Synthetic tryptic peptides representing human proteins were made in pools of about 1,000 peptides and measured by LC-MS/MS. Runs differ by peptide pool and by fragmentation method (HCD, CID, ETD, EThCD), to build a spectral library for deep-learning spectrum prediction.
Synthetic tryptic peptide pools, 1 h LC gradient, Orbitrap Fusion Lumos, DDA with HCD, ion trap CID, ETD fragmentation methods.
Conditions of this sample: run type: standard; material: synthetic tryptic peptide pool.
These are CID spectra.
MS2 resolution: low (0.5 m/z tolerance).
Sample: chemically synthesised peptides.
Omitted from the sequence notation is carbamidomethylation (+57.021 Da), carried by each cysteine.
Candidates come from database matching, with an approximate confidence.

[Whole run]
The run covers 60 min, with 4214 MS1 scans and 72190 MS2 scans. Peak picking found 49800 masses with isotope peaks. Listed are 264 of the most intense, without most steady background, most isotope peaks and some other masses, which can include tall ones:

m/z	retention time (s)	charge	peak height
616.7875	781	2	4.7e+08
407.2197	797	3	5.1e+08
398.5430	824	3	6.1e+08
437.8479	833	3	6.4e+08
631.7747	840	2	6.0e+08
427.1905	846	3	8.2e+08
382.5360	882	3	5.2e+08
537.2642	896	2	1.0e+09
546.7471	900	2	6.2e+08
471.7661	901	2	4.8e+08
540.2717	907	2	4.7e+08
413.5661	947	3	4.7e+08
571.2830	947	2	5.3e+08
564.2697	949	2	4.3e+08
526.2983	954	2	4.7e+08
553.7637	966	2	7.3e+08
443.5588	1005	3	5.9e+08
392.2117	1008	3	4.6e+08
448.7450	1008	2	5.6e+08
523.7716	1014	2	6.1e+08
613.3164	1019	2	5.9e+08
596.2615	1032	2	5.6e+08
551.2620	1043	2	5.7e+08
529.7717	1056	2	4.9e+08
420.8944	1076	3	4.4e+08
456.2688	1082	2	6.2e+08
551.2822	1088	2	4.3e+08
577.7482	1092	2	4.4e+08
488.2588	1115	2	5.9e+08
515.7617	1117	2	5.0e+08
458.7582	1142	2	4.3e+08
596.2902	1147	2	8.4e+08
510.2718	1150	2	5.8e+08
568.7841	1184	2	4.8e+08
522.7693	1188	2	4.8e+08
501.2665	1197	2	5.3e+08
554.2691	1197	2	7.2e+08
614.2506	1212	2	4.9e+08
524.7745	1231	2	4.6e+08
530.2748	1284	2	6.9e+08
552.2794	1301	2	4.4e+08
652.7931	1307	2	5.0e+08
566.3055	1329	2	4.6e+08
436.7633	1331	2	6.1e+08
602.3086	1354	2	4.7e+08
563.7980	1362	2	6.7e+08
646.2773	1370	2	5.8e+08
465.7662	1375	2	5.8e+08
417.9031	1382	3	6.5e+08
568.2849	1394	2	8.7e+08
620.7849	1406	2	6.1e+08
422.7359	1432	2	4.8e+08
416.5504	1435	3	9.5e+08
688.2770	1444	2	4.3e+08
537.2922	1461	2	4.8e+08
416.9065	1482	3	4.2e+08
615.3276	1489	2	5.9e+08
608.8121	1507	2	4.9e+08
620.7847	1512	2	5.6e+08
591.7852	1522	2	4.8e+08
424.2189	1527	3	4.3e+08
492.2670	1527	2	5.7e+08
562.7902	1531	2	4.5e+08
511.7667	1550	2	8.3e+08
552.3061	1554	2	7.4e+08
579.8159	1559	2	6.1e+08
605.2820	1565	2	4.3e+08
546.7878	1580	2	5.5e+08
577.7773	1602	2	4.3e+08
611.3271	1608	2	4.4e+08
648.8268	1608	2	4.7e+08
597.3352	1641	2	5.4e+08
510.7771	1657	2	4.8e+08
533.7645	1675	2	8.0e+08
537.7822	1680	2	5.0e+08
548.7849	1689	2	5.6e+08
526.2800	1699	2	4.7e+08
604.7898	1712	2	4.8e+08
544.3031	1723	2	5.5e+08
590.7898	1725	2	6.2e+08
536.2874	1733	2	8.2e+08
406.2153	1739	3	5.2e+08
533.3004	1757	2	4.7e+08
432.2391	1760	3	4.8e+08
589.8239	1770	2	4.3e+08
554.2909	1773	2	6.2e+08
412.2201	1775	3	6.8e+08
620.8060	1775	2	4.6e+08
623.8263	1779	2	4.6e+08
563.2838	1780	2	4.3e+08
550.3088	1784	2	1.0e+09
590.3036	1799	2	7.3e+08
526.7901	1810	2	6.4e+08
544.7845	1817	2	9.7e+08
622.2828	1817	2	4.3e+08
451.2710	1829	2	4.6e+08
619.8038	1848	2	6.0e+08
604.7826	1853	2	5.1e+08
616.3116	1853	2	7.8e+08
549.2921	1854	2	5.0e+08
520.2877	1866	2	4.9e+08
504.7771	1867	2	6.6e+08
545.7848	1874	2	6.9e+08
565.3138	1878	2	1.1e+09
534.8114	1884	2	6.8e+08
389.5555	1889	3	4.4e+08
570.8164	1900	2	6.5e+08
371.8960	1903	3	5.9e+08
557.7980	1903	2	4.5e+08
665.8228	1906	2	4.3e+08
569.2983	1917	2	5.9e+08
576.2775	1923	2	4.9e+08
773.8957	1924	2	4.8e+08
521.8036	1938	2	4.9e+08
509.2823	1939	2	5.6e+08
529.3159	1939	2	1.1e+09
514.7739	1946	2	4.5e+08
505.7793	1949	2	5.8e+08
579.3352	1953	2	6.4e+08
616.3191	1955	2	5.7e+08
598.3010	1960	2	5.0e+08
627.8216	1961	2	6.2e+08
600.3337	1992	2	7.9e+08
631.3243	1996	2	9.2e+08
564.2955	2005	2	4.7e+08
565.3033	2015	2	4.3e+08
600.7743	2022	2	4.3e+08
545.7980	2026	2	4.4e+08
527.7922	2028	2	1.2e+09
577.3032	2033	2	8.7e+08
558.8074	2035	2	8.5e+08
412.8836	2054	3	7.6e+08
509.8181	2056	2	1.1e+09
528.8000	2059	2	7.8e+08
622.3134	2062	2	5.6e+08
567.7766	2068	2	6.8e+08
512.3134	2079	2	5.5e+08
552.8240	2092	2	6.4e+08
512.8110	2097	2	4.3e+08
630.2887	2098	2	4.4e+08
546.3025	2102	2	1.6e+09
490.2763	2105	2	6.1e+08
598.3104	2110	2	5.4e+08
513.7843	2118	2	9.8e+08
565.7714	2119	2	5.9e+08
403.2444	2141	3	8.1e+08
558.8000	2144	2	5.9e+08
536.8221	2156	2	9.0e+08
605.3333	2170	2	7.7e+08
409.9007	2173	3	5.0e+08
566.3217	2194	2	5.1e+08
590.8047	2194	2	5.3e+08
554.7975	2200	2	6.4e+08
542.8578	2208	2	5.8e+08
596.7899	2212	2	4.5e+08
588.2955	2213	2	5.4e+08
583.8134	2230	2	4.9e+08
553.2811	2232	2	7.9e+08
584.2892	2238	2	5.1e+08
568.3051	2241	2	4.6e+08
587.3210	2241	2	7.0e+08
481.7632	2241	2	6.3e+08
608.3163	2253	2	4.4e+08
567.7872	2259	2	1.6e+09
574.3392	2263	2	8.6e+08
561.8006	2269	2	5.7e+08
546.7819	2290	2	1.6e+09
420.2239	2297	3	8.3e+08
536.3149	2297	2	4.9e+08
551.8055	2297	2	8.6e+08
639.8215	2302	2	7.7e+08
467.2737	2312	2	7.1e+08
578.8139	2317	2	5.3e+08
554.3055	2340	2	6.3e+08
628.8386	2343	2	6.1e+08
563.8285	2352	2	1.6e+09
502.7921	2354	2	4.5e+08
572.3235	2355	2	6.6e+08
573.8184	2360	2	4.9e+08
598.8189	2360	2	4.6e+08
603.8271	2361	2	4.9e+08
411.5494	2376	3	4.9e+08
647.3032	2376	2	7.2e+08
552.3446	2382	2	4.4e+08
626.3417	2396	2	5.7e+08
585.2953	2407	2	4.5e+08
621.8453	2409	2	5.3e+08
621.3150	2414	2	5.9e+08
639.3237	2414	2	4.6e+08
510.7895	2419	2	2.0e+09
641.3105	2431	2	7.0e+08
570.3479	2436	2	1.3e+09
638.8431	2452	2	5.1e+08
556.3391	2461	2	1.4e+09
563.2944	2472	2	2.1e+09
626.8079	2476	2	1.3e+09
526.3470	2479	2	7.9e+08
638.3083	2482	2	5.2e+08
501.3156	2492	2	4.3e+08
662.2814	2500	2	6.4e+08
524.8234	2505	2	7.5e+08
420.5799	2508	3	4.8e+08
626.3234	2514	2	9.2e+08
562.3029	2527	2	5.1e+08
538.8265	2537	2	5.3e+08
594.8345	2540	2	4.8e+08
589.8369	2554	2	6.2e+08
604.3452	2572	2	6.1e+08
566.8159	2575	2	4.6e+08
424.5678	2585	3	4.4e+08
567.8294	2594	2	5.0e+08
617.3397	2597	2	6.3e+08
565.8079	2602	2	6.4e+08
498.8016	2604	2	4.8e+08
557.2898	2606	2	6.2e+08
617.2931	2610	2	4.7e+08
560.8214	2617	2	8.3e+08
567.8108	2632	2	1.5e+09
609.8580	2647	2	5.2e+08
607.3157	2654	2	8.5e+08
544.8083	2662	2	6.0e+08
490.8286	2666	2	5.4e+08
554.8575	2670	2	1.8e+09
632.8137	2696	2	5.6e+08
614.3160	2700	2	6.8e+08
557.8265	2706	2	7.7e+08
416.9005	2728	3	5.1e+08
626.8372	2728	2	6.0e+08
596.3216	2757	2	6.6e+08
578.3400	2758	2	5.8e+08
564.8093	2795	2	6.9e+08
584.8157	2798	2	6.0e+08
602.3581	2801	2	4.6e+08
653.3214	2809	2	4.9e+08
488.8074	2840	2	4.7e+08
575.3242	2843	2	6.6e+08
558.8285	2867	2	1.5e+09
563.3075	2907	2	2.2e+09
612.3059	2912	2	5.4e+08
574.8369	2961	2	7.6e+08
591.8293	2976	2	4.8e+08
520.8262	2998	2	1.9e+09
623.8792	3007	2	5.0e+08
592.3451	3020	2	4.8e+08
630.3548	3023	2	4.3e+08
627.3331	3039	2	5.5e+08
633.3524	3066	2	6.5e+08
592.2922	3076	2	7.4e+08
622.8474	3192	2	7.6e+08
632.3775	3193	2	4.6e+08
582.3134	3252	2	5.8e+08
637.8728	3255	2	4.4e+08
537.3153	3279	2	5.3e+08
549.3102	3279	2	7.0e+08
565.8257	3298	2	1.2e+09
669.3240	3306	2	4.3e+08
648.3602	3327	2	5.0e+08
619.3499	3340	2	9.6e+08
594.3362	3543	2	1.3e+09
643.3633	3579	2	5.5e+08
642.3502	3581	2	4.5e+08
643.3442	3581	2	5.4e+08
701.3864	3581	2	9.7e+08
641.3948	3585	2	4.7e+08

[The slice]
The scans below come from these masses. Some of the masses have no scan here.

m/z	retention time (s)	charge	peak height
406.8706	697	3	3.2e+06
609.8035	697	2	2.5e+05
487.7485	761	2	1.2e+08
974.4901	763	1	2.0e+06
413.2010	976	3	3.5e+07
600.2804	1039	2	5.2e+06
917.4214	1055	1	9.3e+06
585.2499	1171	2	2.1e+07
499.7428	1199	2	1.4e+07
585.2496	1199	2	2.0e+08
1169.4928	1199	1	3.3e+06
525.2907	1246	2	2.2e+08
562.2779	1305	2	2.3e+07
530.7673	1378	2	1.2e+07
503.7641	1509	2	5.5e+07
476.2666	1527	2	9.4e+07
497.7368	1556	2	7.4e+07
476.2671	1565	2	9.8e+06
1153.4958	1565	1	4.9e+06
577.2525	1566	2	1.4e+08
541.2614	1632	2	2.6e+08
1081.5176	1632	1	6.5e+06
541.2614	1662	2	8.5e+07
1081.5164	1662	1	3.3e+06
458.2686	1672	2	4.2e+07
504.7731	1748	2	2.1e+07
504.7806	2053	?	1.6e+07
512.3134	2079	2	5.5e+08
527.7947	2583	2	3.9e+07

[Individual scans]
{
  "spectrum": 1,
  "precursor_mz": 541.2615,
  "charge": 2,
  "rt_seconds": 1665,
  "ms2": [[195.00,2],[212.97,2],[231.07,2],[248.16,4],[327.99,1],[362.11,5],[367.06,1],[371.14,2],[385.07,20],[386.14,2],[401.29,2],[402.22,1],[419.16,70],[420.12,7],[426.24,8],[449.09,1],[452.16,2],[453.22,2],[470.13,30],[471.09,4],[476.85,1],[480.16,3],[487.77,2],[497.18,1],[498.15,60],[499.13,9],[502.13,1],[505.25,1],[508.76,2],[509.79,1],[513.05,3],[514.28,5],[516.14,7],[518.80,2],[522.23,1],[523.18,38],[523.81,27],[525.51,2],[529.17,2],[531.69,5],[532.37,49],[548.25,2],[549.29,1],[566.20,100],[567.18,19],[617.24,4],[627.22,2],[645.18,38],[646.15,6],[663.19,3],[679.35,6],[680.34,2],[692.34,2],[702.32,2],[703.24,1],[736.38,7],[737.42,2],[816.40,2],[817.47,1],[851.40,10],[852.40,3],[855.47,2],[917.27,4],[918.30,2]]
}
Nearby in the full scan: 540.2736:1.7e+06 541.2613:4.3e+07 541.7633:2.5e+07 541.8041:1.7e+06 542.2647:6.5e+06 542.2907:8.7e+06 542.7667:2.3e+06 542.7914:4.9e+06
Ion assignments:
* 248.16 = y2
* 362.11 = y3
* 419.16 = y4
* 566.20 = y5
* 679.35 = y6
* 736.38 = y7
* 851.40 = y8
* 426.24 = y8^2
* 516.14 = b5
* 663.19 = b6
* 212.97 = b2-H2O
* 385.07 = b4-H2O
* 498.15 = b5-H2O
* 645.18 = b6-H2O
* 702.32 = b7-H2O
* 816.40 = b8-H2O
* 917.27 = b9-H2O
* 692.34 = a7
* 532.37 = prec-H2O^2
* 420.12 = y4 isotope
* 567.18 = y5 isotope
* 680.34 = y6 isotope
* 737.42 = y7 isotope
* 817.47 = b8-H2O isotope
* 852.40 = y8 isotope
Matches:
1. ETN[Deamidated]GLFGNTK, almost certain

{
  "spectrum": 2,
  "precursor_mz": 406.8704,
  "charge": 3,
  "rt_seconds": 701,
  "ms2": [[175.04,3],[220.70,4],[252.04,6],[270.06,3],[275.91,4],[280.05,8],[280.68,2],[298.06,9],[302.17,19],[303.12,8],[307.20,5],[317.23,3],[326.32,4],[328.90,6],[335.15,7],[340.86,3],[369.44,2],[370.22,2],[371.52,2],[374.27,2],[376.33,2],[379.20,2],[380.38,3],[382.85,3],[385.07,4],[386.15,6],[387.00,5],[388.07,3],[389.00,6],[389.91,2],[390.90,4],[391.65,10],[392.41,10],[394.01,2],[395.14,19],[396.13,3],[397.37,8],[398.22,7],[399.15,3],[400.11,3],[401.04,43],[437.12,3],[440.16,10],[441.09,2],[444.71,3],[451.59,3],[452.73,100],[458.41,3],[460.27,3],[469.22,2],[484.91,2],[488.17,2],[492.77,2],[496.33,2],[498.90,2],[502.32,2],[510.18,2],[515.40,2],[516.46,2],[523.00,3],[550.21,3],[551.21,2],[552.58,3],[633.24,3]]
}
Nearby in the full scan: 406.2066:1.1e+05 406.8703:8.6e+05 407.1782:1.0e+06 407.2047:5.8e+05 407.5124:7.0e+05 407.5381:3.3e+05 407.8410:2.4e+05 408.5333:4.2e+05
Ion assignments:
* 175.04 = y1
* 440.16 = y3
* 391.65 = y6^2
* 437.12 = b4
* 401.04 = prec-H2O^3
* 441.09 = y3 isotope
Matches:
1. [Gln->pyro-Glu]-QSTHLTQHQR, almost certain

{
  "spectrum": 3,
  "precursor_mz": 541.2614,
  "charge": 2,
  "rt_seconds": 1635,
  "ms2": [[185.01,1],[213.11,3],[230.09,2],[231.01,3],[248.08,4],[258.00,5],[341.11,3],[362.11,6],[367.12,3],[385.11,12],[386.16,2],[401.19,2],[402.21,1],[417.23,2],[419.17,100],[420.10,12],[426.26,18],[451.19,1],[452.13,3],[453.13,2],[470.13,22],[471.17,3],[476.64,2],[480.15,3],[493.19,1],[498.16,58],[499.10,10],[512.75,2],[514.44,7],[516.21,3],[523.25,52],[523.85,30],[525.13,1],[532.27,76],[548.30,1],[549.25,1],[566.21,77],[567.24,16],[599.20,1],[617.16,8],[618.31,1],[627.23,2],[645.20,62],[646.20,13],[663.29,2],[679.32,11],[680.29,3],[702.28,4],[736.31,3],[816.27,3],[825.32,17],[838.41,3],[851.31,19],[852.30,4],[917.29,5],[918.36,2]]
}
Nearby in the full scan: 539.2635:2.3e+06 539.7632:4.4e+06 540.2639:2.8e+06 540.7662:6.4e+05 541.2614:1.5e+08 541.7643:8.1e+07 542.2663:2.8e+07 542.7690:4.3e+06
Same precursor as scan 1 and at about the same time. Recurring here: scan 1's y2, y3, y4, y5, y6, y7, y8 and y8^2.
Ion assignments:
* 248.08 = y2
* 362.11 = y3
* 419.17 = y4
* 566.21 = y5
* 679.32 = y6
* 736.31 = y7
* 851.31 = y8
* 426.26 = y8^2
* 231.01 = b2
* 516.21 = b5
* 230.09 = y2-H2O
* 213.11 = b2-H2O
* 385.11 = b4-H2O
* 498.16 = b5-H2O
* 645.20 = b6-H2O
* 702.28 = b7-H2O
* 816.27 = b8-H2O
* 917.29 = b9-H2O
* 532.27 = prec-H2O^2
* 420.10 = y4 isotope
* 567.24 = y5 isotope
* 680.29 = y6 isotope
* 852.30 = y8 isotope
Matches:
1. ETN[Deamidated]GLFGNTK, almost certain

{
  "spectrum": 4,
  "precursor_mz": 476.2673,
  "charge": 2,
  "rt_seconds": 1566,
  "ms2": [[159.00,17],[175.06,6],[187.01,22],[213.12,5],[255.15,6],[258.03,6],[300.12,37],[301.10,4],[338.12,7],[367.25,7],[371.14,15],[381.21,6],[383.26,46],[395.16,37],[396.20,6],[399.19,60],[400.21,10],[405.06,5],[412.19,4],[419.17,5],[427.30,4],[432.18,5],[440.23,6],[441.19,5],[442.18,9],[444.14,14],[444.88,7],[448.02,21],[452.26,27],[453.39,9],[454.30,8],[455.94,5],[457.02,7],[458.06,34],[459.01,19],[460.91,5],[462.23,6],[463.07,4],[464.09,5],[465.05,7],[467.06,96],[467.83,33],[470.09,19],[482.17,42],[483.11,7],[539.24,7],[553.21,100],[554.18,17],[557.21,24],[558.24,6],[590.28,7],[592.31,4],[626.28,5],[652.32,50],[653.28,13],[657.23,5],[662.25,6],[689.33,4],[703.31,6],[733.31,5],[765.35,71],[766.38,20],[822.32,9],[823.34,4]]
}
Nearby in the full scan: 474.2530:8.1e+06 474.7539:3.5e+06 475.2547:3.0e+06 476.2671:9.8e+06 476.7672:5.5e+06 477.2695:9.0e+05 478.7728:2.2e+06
Ion assignments:
* 175.06 = y1
* 338.12 = y2
* 395.16 = y3
* 482.17 = y4
* 553.21 = y5
* 652.32 = y6
* 765.35 = y7
* 383.26 = y7^2
* 187.01 = b2
* 300.12 = b3
* 399.19 = b4
* 470.09 = b5
* 557.21 = b6
* 464.09 = y4-H2O
* 381.21 = b4-H2O
* 452.26 = b5-H2O
* 539.24 = b6-H2O
* 159.00 = a2
* 467.06 = prec-H2O^2
* 396.20 = y3 isotope
* 400.21 = b4 isotope
* 453.39 = b5-H2O isotope
* 483.11 = y4 isotope
* 554.18 = y5 isotope
* 558.24 = b6 isotope
* 653.28 = y6 isotope
* 766.38 = y7 isotope
Matches:
1. SVLVASGYR, almost certain

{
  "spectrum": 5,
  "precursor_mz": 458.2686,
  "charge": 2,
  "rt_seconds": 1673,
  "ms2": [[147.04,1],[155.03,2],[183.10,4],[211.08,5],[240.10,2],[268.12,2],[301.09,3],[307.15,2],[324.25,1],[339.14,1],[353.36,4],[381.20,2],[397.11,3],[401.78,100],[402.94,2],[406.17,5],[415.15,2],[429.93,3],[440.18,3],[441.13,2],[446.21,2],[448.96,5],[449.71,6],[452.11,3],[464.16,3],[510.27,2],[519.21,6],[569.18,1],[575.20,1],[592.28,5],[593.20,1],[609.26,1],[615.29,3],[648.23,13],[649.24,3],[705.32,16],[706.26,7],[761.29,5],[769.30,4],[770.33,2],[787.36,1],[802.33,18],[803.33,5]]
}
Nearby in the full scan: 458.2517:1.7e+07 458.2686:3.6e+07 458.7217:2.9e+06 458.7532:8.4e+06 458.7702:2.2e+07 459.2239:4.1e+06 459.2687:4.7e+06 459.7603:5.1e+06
Ion assignments:
* 147.04 = y1
* 301.09 = y3
* 464.16 = y4
* 592.28 = y5
* 705.32 = y6
* 802.33 = y7
* 401.78 = y7^2
* 211.08 = b2
* 452.11 = b4
* 615.29 = b5
* 769.30 = b7
* 307.15 = b3-NH3
* 183.10 = a2
* 593.20 = y5 isotope
* 706.26 = y6 isotope
* 770.33 = b7 isotope
* 803.33 = y7 isotope
Matches:
1. IPLQYPGK, almost certain

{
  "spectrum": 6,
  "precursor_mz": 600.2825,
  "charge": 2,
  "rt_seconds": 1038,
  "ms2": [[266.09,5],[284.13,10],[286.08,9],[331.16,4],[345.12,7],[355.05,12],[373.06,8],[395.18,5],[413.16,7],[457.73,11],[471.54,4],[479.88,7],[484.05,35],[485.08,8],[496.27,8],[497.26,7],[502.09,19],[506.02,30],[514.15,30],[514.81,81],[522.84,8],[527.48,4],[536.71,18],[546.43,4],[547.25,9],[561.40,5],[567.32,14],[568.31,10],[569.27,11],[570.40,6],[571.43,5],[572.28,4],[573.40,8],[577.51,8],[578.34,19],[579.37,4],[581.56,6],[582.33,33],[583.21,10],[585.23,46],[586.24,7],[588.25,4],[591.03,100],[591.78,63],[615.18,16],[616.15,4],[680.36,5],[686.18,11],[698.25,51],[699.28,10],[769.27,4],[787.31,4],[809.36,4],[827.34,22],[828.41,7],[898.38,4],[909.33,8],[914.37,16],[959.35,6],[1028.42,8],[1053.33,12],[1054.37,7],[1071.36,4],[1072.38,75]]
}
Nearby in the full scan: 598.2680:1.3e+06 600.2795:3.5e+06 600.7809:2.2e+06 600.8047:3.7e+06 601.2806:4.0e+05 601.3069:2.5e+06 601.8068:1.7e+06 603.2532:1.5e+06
Ion assignments:
* 284.13 = y2
* 413.16 = y3
* 514.15 = y4
* 585.23 = y5
* 698.25 = y6
* 827.34 = y7
* 914.37 = y8
* 457.73 = y8^2
* 1028.42 = y9
* 514.81 = y9^2
* 286.08 = b2
* 373.06 = b3
* 502.09 = b4
* 615.18 = b5
* 686.18 = b6
* 787.31 = b7
* 1053.33 = b9
* 266.09 = y2-H2O
* 395.18 = y3-H2O
* 496.27 = y4-H2O
* 680.36 = y6-H2O
* 809.36 = y7-H2O
* 355.05 = b3-H2O
* 484.05 = b4-H2O
* 769.27 = b7-H2O
* 898.38 = b8-H2O
* 345.12 = a3
* 591.03 = prec-H2O^2
* 586.24 = y5 isotope
* 616.15 = b5 isotope
* 699.28 = y6 isotope
* 828.41 = y7 isotope
* 1054.37 = b9 isotope
Matches:
1. [Acetyl]-ENSELATEHK, highly likely

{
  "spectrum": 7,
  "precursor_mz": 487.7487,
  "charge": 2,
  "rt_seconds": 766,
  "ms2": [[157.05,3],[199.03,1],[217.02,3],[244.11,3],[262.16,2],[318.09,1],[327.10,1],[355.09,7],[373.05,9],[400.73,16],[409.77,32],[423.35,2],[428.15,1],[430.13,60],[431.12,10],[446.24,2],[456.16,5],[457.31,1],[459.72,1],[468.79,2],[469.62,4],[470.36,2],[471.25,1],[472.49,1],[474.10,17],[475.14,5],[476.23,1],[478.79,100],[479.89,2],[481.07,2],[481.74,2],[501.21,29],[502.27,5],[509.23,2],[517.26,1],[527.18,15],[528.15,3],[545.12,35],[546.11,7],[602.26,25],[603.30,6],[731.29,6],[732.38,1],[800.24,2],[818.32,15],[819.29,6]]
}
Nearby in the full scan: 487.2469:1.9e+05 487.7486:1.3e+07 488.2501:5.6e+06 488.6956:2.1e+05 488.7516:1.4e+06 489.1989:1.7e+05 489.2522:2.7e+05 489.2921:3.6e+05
Ion assignments:
* 430.13 = y4
* 501.21 = y5
* 602.26 = y6
* 731.29 = y7
* 818.32 = y8
* 409.77 = y8^2
* 373.05 = b4
* 474.10 = b5
* 545.12 = b6
* 400.73 = y8-H2O^2
* 355.09 = b4-H2O
* 456.16 = b5-H2O
* 527.18 = b6-H2O
* 478.79 = prec-H2O^2
* 431.12 = y4 isotope
* 457.31 = b5-H2O isotope
* 475.14 = b5 isotope
* 502.27 = y5 isotope
* 528.15 = b6-H2O isotope
* 546.11 = b6 isotope
* 603.30 = y6 isotope
* 732.38 = y7 isotope
* 819.29 = y8 isotope
Matches:
1. GVSETAPASR, almost certain

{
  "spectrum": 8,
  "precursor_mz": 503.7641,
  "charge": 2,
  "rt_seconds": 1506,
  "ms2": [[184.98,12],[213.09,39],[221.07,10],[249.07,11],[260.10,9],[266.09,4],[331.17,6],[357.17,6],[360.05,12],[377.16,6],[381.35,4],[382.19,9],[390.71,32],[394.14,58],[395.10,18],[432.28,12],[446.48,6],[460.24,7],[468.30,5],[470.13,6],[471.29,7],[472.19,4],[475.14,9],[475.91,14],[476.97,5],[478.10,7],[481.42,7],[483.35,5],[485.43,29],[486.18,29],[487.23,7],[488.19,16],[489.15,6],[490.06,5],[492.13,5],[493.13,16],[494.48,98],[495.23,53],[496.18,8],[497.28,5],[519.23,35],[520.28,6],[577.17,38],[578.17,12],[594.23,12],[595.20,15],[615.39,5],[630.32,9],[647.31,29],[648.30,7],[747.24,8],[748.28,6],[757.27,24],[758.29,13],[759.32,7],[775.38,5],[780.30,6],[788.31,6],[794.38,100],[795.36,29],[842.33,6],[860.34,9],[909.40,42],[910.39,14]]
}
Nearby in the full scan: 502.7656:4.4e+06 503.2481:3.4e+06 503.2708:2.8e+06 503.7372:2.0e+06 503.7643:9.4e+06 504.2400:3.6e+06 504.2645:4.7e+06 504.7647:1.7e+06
Ion assignments:
* 260.10 = y2
* 331.17 = y3
* 432.28 = y4
* 519.23 = y5
* 647.31 = y6
* 794.38 = y7
* 909.40 = y8
* 213.09 = b2
* 360.05 = b3
* 488.19 = b4
* 747.24 = b7
* 860.34 = b8
* 630.32 = y6-NH3
* 470.13 = b4-H2O
* 842.33 = b8-H2O
* 184.98 = a2
* 460.24 = a4
* 494.48 = prec-H2O^2
* 489.15 = b4 isotope
* 520.28 = y5 isotope
* 795.36 = y7 isotope
* 910.39 = y8 isotope
Matches:
1. PDFQSTALK, almost certain

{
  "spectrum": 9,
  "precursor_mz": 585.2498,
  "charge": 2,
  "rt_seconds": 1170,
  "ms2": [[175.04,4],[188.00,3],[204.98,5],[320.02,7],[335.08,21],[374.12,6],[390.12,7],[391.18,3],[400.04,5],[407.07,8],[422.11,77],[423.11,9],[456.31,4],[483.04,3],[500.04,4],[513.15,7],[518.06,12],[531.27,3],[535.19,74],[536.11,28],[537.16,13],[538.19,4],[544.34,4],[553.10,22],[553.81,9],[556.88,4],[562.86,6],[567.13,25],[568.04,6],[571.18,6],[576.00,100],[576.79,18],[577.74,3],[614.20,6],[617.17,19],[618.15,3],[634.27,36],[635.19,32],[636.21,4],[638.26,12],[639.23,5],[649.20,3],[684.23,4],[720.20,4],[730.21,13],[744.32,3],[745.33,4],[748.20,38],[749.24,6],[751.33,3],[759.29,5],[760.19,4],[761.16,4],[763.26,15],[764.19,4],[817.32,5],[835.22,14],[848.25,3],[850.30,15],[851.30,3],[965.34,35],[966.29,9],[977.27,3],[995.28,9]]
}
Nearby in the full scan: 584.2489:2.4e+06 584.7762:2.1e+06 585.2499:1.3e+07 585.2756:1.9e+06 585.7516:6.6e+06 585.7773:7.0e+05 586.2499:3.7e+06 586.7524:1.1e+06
Ion assignments:
* 175.04 = y1
* 335.08 = y2
* 422.11 = y3
* 535.19 = y4
* 634.27 = y5
* 763.26 = y6
* 850.30 = y7
* 965.34 = y8
* 204.98 = b2
* 320.02 = b3
* 407.07 = b4
* 536.11 = b5
* 748.20 = b7
* 835.22 = b8
* 995.28 = b9
* 745.33 = y6-H2O
* 518.06 = b5-H2O
* 617.17 = b6-H2O
* 730.21 = b7-H2O
* 817.32 = b8-H2O
* 977.27 = b9-H2O
* 576.00 = prec-H2O^2
* 423.11 = y3 isotope
* 537.16 = b5 isotope
* 618.15 = b6-H2O isotope
* 749.24 = b7 isotope
* 764.19 = y6 isotope
* 851.30 = y7 isotope
* 966.29 = y8 isotope
Matches:
1. GM[Oxidation]DSEVLSCR, almost certain

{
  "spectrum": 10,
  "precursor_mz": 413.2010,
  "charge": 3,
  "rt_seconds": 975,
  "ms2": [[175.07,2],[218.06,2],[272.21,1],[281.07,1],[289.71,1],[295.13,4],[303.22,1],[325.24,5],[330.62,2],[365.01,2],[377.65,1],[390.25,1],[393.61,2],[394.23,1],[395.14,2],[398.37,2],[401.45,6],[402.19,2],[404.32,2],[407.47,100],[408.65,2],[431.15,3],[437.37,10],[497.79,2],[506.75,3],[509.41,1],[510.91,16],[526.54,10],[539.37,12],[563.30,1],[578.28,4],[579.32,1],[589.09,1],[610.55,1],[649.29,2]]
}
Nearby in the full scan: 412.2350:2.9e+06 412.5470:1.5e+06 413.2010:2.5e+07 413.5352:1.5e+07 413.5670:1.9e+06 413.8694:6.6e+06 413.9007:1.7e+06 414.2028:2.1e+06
Ion assignments:
* 431.15 = y3
* 578.28 = y4
* 649.29 = y5
* 325.24 = y5^2
* 393.61 = y6^2
* 437.37 = y7^2
* 510.91 = y8^2
* 539.37 = y9^2
* 365.01 = b3
* 295.13 = b5^2
* 330.62 = b6^2
* 395.14 = b7-H2O^2
* 407.47 = prec-H2O^3
* 579.32 = y4 isotope
Matches:
1. CGFSHAFQKR, almost certain

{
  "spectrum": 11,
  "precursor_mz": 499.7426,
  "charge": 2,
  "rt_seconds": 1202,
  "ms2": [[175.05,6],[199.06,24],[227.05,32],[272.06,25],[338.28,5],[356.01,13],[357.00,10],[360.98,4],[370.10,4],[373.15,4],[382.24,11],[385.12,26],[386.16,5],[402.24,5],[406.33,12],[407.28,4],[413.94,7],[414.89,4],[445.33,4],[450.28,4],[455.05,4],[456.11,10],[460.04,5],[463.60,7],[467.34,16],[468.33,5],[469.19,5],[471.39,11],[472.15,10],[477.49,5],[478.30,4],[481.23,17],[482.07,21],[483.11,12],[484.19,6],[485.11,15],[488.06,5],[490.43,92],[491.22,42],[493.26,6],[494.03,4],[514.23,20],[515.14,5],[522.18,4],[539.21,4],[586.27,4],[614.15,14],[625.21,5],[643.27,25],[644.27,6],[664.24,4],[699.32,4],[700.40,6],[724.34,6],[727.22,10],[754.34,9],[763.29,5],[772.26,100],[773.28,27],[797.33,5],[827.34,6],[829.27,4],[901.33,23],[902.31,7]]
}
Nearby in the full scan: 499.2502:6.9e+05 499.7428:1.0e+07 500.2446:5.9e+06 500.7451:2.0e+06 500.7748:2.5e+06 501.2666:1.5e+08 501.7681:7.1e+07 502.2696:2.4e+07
Ion assignments:
* 175.05 = y1
* 272.06 = y2
* 385.12 = y3
* 514.23 = y4
* 643.27 = y5
* 772.26 = y6
* 901.33 = y7
* 227.05 = b2
* 356.01 = b3
* 485.11 = b4
* 614.15 = b5
* 727.22 = b6
* 625.21 = y5-H2O
* 754.34 = y6-H2O
* 199.06 = a2
* 490.43 = prec-H2O^2
* 386.16 = y3 isotope
* 515.14 = y4 isotope
* 644.27 = y5 isotope
* 773.28 = y6 isotope
* 902.31 = y7 isotope
Matches:
1. PEEEEIPR, almost certain

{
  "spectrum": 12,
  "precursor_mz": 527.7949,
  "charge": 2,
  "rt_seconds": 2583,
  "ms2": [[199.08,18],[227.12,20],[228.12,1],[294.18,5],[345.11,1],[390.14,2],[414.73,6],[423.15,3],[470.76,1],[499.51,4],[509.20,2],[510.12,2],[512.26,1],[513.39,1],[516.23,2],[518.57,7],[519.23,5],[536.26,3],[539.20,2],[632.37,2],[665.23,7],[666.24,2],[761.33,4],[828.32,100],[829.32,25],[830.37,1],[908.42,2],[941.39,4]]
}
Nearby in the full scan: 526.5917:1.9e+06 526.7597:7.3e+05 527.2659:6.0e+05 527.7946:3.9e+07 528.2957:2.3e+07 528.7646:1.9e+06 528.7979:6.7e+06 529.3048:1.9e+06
Ion assignments:
* 294.18 = y2
* 423.15 = y3
* 536.26 = y4
* 665.23 = y5
* 828.32 = y6
* 414.73 = y6^2
* 941.39 = y7
* 227.12 = b2
* 390.14 = b3
* 632.37 = b5
* 761.33 = b6
* 908.42 = b7
* 199.08 = a2
* 666.24 = y5 isotope
* 829.32 = y6 isotope
Matches:
1. ILYELEFK, almost certain

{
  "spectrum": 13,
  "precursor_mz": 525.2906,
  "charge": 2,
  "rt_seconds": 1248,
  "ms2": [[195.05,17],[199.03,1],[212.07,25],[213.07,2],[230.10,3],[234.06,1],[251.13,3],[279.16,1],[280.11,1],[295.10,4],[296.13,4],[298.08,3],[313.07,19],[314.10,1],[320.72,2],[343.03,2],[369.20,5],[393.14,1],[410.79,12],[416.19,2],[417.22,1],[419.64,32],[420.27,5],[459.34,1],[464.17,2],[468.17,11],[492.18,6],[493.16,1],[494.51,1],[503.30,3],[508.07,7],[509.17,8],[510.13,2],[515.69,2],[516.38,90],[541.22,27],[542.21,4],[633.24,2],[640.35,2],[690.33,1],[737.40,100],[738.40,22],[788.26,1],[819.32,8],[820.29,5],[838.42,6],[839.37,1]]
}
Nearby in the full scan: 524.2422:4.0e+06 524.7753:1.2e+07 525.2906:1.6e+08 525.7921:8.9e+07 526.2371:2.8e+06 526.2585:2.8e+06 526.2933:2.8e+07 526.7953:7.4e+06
Ion assignments:
* 343.03 = y3
* 541.22 = y5
* 640.35 = y6
* 737.40 = y7
* 369.20 = y7^2
* 838.42 = y8
* 419.64 = y8^2
* 468.17 = y9^2
* 212.07 = b2
* 313.07 = b3
* 509.17 = b5
* 410.79 = y8-H2O^2
* 195.05 = b2-NH3
* 295.10 = b3-H2O
* 296.13 = b3-NH3
* 492.18 = b5-NH3
* 516.38 = prec-H2O^2
* 493.16 = b5-NH3 isotope
* 510.13 = b5 isotope
* 542.21 = y5 isotope
* 738.40 = y7 isotope
* 839.37 = y8 isotope
Matches:
1. NPTPVPTPAR, almost certain

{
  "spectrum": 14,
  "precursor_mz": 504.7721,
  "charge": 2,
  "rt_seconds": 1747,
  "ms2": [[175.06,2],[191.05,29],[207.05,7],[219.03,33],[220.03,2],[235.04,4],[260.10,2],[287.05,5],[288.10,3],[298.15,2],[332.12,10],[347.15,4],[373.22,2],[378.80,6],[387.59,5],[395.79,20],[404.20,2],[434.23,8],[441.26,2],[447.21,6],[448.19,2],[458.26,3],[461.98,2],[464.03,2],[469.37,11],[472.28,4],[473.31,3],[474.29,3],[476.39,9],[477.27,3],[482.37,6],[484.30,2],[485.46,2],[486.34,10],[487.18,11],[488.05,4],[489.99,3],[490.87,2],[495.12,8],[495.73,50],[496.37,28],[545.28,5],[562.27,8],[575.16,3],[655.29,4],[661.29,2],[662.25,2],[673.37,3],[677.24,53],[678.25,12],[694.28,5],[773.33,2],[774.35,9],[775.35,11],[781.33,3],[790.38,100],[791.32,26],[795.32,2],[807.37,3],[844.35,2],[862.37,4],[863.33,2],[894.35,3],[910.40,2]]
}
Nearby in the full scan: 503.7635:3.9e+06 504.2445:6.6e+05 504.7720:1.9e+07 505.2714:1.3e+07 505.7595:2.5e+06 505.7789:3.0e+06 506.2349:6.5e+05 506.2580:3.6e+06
Ion assignments:
* 260.10 = y2
* 347.15 = y3
* 434.23 = y4
* 562.27 = y5
* 677.24 = y6
* 790.38 = y7
* 395.79 = y7^2
* 469.37 = y8^2
* 219.03 = b2
* 332.12 = b3
* 447.21 = b4
* 575.16 = b5
* 662.25 = b6
* 862.37 = b8
* 545.28 = y5-NH3
* 773.33 = y7-NH3
* 844.35 = b8-H2O
* 191.05 = a2
* 495.73 = prec-H2O^2
* 448.19 = b4 isotope
* 678.25 = y6 isotope
* 791.32 = y7 isotope
* 863.33 = b8 isotope
Matches:
1. AFIDQSSLK, almost certain

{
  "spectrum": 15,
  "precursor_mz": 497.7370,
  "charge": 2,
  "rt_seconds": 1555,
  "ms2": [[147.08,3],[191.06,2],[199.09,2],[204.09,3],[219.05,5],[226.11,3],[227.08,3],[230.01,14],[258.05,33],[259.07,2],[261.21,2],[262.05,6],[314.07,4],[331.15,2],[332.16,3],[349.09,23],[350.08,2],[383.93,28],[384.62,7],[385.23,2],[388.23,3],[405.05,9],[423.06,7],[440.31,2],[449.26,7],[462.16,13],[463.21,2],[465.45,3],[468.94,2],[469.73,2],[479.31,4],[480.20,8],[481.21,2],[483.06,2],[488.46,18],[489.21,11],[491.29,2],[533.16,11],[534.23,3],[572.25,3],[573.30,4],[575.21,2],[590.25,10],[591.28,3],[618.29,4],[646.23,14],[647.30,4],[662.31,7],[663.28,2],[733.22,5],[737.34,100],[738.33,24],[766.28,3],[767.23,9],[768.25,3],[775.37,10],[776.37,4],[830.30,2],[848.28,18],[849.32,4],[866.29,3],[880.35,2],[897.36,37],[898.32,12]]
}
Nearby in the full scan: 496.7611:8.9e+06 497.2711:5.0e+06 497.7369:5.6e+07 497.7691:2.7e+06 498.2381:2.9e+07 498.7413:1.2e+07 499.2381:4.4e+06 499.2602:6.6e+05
Ion assignments:
* 147.08 = y1
* 262.05 = y2
* 349.09 = y3
* 462.16 = y4
* 590.25 = y5
* 737.34 = y6
* 897.36 = y7
* 449.26 = y7^2
* 258.05 = b2
* 405.05 = b3
* 533.16 = b4
* 646.23 = b5
* 733.22 = b6
* 848.28 = b7
* 332.16 = y3-NH3
* 572.25 = y5-H2O
* 573.30 = y5-NH3
* 880.35 = y7-NH3
* 830.30 = b7-H2O
* 230.01 = a2
* 488.46 = prec-H2O^2
* 350.08 = y3 isotope
* 463.21 = y4 isotope
* 534.23 = b4 isotope
* 591.28 = y5 isotope
* 647.30 = b5 isotope
* 738.33 = y6 isotope
* 849.32 = b7 isotope
* 898.32 = y7 isotope
Matches:
1. PCFQISDK, almost certain

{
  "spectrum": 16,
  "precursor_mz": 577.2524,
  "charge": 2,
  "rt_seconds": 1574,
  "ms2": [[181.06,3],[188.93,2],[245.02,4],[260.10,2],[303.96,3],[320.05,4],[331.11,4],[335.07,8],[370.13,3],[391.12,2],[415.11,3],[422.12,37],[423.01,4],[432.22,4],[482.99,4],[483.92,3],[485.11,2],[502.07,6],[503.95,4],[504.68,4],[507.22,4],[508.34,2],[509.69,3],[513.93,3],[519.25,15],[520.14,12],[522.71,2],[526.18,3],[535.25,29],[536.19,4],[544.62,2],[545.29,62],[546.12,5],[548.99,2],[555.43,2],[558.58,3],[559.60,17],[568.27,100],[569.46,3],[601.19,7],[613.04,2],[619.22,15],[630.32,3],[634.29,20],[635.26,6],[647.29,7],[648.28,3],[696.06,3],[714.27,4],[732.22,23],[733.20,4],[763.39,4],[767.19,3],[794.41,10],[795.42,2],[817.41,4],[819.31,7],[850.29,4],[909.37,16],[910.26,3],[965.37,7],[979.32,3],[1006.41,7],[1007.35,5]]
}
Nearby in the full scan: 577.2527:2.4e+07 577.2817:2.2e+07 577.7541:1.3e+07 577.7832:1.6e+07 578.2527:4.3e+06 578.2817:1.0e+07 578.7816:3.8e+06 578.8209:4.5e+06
Against scan 9, this peptide measures about 15.99 Da lighter. Recurring here: that scan's y2, y3, y4, y5, y6, y7 and y8. Shifted by that mass: scan 9's b2 to 188.93, b3 to 303.96, b4 to 391.12, b5 to 520.14, b7 to 732.22.
Ion assignments:
* 335.07 = y2
* 422.12 = y3
* 535.25 = y4
* 634.29 = y5
* 763.39 = y6
* 850.29 = y7
* 965.37 = y8
* 188.93 = b2
* 303.96 = b3
* 391.12 = b4
* 520.14 = b5
* 619.22 = b6
* 732.22 = b7
* 819.31 = b8
* 979.32 = b9
* 502.07 = b5-H2O
* 601.19 = b6-H2O
* 714.27 = b7-H2O
* 568.27 = prec-H2O^2
* 423.01 = y3 isotope
* 536.19 = y4 isotope
* 635.26 = y5 isotope
* 733.20 = b7 isotope
Matches:
1. GMDSEVLSCR, almost certain

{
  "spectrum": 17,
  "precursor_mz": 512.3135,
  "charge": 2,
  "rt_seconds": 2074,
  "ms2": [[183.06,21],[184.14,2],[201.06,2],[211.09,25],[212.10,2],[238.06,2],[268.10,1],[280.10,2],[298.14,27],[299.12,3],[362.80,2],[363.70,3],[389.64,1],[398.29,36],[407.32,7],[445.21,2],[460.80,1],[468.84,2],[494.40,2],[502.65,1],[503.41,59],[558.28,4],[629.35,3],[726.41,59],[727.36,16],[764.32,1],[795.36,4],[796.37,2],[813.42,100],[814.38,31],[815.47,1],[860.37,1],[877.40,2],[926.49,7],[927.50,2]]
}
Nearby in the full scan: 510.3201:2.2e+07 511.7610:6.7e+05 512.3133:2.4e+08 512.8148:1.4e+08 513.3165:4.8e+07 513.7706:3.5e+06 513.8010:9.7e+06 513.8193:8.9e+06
Ion assignments:
* 445.21 = y4
* 558.28 = y5
* 629.35 = y6
* 726.41 = y7
* 363.70 = y7^2
* 813.42 = y8
* 407.32 = y8^2
* 926.49 = y9
* 211.09 = b2
* 298.14 = b3
* 795.36 = y8-H2O
* 398.29 = y8-H2O^2
* 280.10 = b3-H2O
* 183.06 = a2
* 503.41 = prec-H2O^2
* 727.36 = y7 isotope
* 814.38 = y8 isotope
* 927.50 = y9 isotope
Matches:
1. PLSPALNALK, almost certain

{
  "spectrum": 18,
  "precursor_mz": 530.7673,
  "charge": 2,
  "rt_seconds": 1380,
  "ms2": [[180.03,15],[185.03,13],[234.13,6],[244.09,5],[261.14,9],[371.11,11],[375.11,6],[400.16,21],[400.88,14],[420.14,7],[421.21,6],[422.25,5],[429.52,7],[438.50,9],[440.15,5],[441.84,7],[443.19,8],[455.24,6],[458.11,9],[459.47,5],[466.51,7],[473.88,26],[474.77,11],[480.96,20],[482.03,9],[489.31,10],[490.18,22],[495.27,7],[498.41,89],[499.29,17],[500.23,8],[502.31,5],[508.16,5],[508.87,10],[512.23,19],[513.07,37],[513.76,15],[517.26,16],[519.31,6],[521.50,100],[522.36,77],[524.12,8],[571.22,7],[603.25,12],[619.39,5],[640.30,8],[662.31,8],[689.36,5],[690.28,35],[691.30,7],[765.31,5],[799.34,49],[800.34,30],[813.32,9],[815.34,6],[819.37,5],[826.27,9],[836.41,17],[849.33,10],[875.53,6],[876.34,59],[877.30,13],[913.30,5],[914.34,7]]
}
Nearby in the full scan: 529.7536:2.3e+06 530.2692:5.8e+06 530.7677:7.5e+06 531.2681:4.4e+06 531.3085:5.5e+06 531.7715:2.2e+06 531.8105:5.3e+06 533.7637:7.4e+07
Ion assignments:
* 375.11 = y3
* 490.18 = y4
* 603.25 = y5
* 690.28 = y6
* 819.37 = y7
* 876.34 = y8
* 495.27 = y9^2
* 185.03 = b2
* 371.11 = b4
* 458.11 = b5
* 571.22 = b6
* 815.34 = b8
* 440.15 = b5-H2O
* 521.50 = prec-H2O^2
* 691.30 = y6 isotope
* 877.30 = y8 isotope
Matches:
1. ALGESIN[Deamidated]EAR, almost certain

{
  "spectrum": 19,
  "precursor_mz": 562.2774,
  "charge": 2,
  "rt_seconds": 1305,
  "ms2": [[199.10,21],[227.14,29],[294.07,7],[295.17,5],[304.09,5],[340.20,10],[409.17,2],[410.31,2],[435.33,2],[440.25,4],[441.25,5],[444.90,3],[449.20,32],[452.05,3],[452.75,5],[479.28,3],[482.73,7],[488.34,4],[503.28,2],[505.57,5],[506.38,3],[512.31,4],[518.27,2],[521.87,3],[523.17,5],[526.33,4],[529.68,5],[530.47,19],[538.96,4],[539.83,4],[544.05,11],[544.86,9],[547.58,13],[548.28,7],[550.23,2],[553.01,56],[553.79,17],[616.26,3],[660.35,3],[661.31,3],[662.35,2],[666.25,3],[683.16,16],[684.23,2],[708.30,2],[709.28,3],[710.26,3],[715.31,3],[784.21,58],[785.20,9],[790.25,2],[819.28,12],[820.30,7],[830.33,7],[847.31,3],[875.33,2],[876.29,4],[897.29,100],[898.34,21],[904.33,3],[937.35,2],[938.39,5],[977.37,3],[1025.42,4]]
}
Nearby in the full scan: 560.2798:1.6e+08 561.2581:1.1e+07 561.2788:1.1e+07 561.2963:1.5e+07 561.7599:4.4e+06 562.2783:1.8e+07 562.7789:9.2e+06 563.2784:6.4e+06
Ion assignments:
* 294.07 = y2
* 409.17 = y3
* 523.17 = y4
* 683.16 = y5
* 784.21 = y6
* 897.29 = y7
* 449.20 = y7^2
* 227.14 = b2
* 340.20 = b3
* 441.25 = b4
* 715.31 = b6
* 830.33 = b7
* 977.37 = b8
* 666.25 = y5-NH3
* 199.10 = a2
* 553.01 = prec-H2O^2
* 684.23 = y5 isotope
* 785.20 = y6 isotope
* 898.34 = y7 isotope
Matches:
1. IIITCNDM[Oxidation]K, almost certain

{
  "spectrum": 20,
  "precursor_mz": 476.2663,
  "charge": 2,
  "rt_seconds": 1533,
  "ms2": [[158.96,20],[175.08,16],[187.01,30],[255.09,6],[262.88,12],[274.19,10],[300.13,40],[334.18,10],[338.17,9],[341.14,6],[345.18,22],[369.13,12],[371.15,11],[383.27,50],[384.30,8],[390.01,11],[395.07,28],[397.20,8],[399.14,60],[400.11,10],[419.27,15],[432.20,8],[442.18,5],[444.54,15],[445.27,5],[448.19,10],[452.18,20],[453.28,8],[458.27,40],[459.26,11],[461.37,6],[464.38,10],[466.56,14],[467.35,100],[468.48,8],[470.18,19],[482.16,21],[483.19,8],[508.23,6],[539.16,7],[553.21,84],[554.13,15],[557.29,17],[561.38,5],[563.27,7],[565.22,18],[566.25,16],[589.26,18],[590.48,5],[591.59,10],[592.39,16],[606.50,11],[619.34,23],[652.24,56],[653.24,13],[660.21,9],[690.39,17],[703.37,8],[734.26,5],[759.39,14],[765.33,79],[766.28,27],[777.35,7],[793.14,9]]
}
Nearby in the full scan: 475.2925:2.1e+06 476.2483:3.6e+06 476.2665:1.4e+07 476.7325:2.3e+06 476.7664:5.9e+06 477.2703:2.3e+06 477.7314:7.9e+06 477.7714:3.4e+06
Same precursor as scan 4. Shared peaks include scan 4's y1, y2, y3, y4, y5, y6, y7 and y7^2.
Ion assignments:
* 175.08 = y1
* 338.17 = y2
* 395.07 = y3
* 482.16 = y4
* 553.21 = y5
* 652.24 = y6
* 765.33 = y7
* 383.27 = y7^2
* 187.01 = b2
* 300.13 = b3
* 399.14 = b4
* 470.18 = b5
* 557.29 = b6
* 777.35 = b8
* 452.18 = b5-H2O
* 539.16 = b6-H2O
* 759.39 = b8-H2O
* 158.96 = a2
* 442.18 = a5
* 467.35 = prec-H2O^2
* 400.11 = b4 isotope
* 453.28 = b5-H2O isotope
* 483.19 = y4 isotope
* 554.13 = y5 isotope
* 653.24 = y6 isotope
* 766.28 = y7 isotope
Matches:
1. SVLVASGYR, almost certain

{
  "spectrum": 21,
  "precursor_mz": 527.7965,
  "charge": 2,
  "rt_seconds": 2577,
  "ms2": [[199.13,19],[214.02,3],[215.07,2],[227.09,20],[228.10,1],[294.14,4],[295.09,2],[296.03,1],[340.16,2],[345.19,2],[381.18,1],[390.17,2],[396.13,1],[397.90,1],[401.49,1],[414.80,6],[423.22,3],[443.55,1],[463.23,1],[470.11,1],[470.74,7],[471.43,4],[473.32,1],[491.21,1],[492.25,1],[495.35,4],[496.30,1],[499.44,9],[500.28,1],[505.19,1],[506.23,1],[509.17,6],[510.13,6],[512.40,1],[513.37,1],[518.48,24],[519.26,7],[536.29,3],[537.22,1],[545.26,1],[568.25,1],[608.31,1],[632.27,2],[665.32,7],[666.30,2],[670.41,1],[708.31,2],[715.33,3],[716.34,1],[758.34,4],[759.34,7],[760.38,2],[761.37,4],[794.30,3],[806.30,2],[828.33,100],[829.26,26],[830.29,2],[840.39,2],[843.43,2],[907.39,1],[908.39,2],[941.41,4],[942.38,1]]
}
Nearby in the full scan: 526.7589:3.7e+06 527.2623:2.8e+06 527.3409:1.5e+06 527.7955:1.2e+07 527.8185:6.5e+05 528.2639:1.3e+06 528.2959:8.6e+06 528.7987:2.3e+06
Same precursor as scan 12 and at about the same time. Shared peaks include scan 12's b6, y2, y3, y4, y5, y6, y6^2 and y7.
Ion assignments:
* 294.14 = y2
* 423.22 = y3
* 536.29 = y4
* 665.32 = y5
* 828.33 = y6
* 414.80 = y6^2
* 941.41 = y7
* 471.43 = y7^2
* 227.09 = b2
* 390.17 = b3
* 761.37 = b6
* 199.13 = a2
* 518.48 = prec-H2O^2
* 537.22 = y4 isotope
* 666.30 = y5 isotope
* 829.26 = y6 isotope
* 942.38 = y7 isotope
Matches:
1. ILYELEFK, almost certain

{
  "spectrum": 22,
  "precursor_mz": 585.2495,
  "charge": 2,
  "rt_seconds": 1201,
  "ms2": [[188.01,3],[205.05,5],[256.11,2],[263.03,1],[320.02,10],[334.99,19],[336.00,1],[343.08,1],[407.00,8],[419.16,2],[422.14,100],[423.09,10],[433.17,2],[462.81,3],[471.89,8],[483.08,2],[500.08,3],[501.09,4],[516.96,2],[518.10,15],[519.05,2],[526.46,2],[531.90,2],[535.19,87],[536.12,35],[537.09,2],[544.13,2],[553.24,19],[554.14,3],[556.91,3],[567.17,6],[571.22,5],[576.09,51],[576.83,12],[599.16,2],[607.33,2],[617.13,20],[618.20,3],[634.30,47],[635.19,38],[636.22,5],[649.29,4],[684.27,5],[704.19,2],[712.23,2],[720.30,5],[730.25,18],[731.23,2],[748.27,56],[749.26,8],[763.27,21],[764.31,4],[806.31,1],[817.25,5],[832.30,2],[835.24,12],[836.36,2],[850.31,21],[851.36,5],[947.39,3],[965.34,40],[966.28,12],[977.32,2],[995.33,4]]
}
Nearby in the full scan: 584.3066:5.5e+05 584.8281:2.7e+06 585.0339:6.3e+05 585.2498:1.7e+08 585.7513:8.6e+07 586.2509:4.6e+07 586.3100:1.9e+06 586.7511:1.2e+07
The same precursor as scan 9. Shared peaks include that scan's b9, y2, y3, y4, y5, y6, y7 and y8.
Ion assignments:
* 334.99 = y2
* 422.14 = y3
* 535.19 = y4
* 634.30 = y5
* 763.27 = y6
* 850.31 = y7
* 965.34 = y8
* 556.91 = y9^2
* 205.05 = b2
* 320.02 = b3
* 407.00 = b4
* 748.27 = b7
* 835.24 = b8
* 995.33 = b9
* 832.30 = y7-H2O
* 947.39 = y8-H2O
* 188.01 = b2-NH3
* 518.10 = b5-H2O
* 617.13 = b6-H2O
* 730.25 = b7-H2O
* 817.25 = b8-H2O
* 977.32 = b9-H2O
* 720.30 = a7
* 576.09 = prec-H2O^2
* 423.09 = y3 isotope
* 519.05 = b5-H2O isotope
* 618.20 = b6-H2O isotope
* 749.26 = b7 isotope
* 764.31 = y6 isotope
* 836.36 = b8 isotope
* 851.36 = y7 isotope
* 966.28 = y8 isotope
Matches:
1. GM[Oxidation]DSEVLSCR, almost certain

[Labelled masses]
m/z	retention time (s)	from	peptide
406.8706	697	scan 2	[Gln->pyro-Glu]-QSTHLTQHQR
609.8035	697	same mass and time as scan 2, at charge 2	[Gln->pyro-Glu]-QSTHLTQHQR
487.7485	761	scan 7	GVSETAPASR
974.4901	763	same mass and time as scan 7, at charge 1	GVSETAPASR
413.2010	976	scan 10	CGFSHAFQKR
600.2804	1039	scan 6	[Acetyl]-ENSELATEHK
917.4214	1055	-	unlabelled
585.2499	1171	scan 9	GM[Oxidation]DSEVLSCR
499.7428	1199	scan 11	PEEEEIPR
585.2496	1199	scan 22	GM[Oxidation]DSEVLSCR
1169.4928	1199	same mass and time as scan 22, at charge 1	GM[Oxidation]DSEVLSCR
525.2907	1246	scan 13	NPTPVPTPAR
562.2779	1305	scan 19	IIITCNDM[Oxidation]K
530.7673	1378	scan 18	ALGESIN[Deamidated]EAR
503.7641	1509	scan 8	PDFQSTALK
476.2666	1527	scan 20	SVLVASGYR
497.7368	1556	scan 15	PCFQISDK
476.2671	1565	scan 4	SVLVASGYR
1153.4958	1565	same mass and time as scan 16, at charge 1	GMDSEVLSCR
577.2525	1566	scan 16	GMDSEVLSCR
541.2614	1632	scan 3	ETN[Deamidated]GLFGNTK
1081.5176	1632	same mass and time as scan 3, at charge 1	ETN[Deamidated]GLFGNTK
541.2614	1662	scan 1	ETN[Deamidated]GLFGNTK
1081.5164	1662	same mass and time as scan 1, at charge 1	ETN[Deamidated]GLFGNTK
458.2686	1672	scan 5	IPLQYPGK
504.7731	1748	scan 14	AFIDQSSLK
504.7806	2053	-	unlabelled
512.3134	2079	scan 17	PLSPALNALK
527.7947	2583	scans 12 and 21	ILYELEFK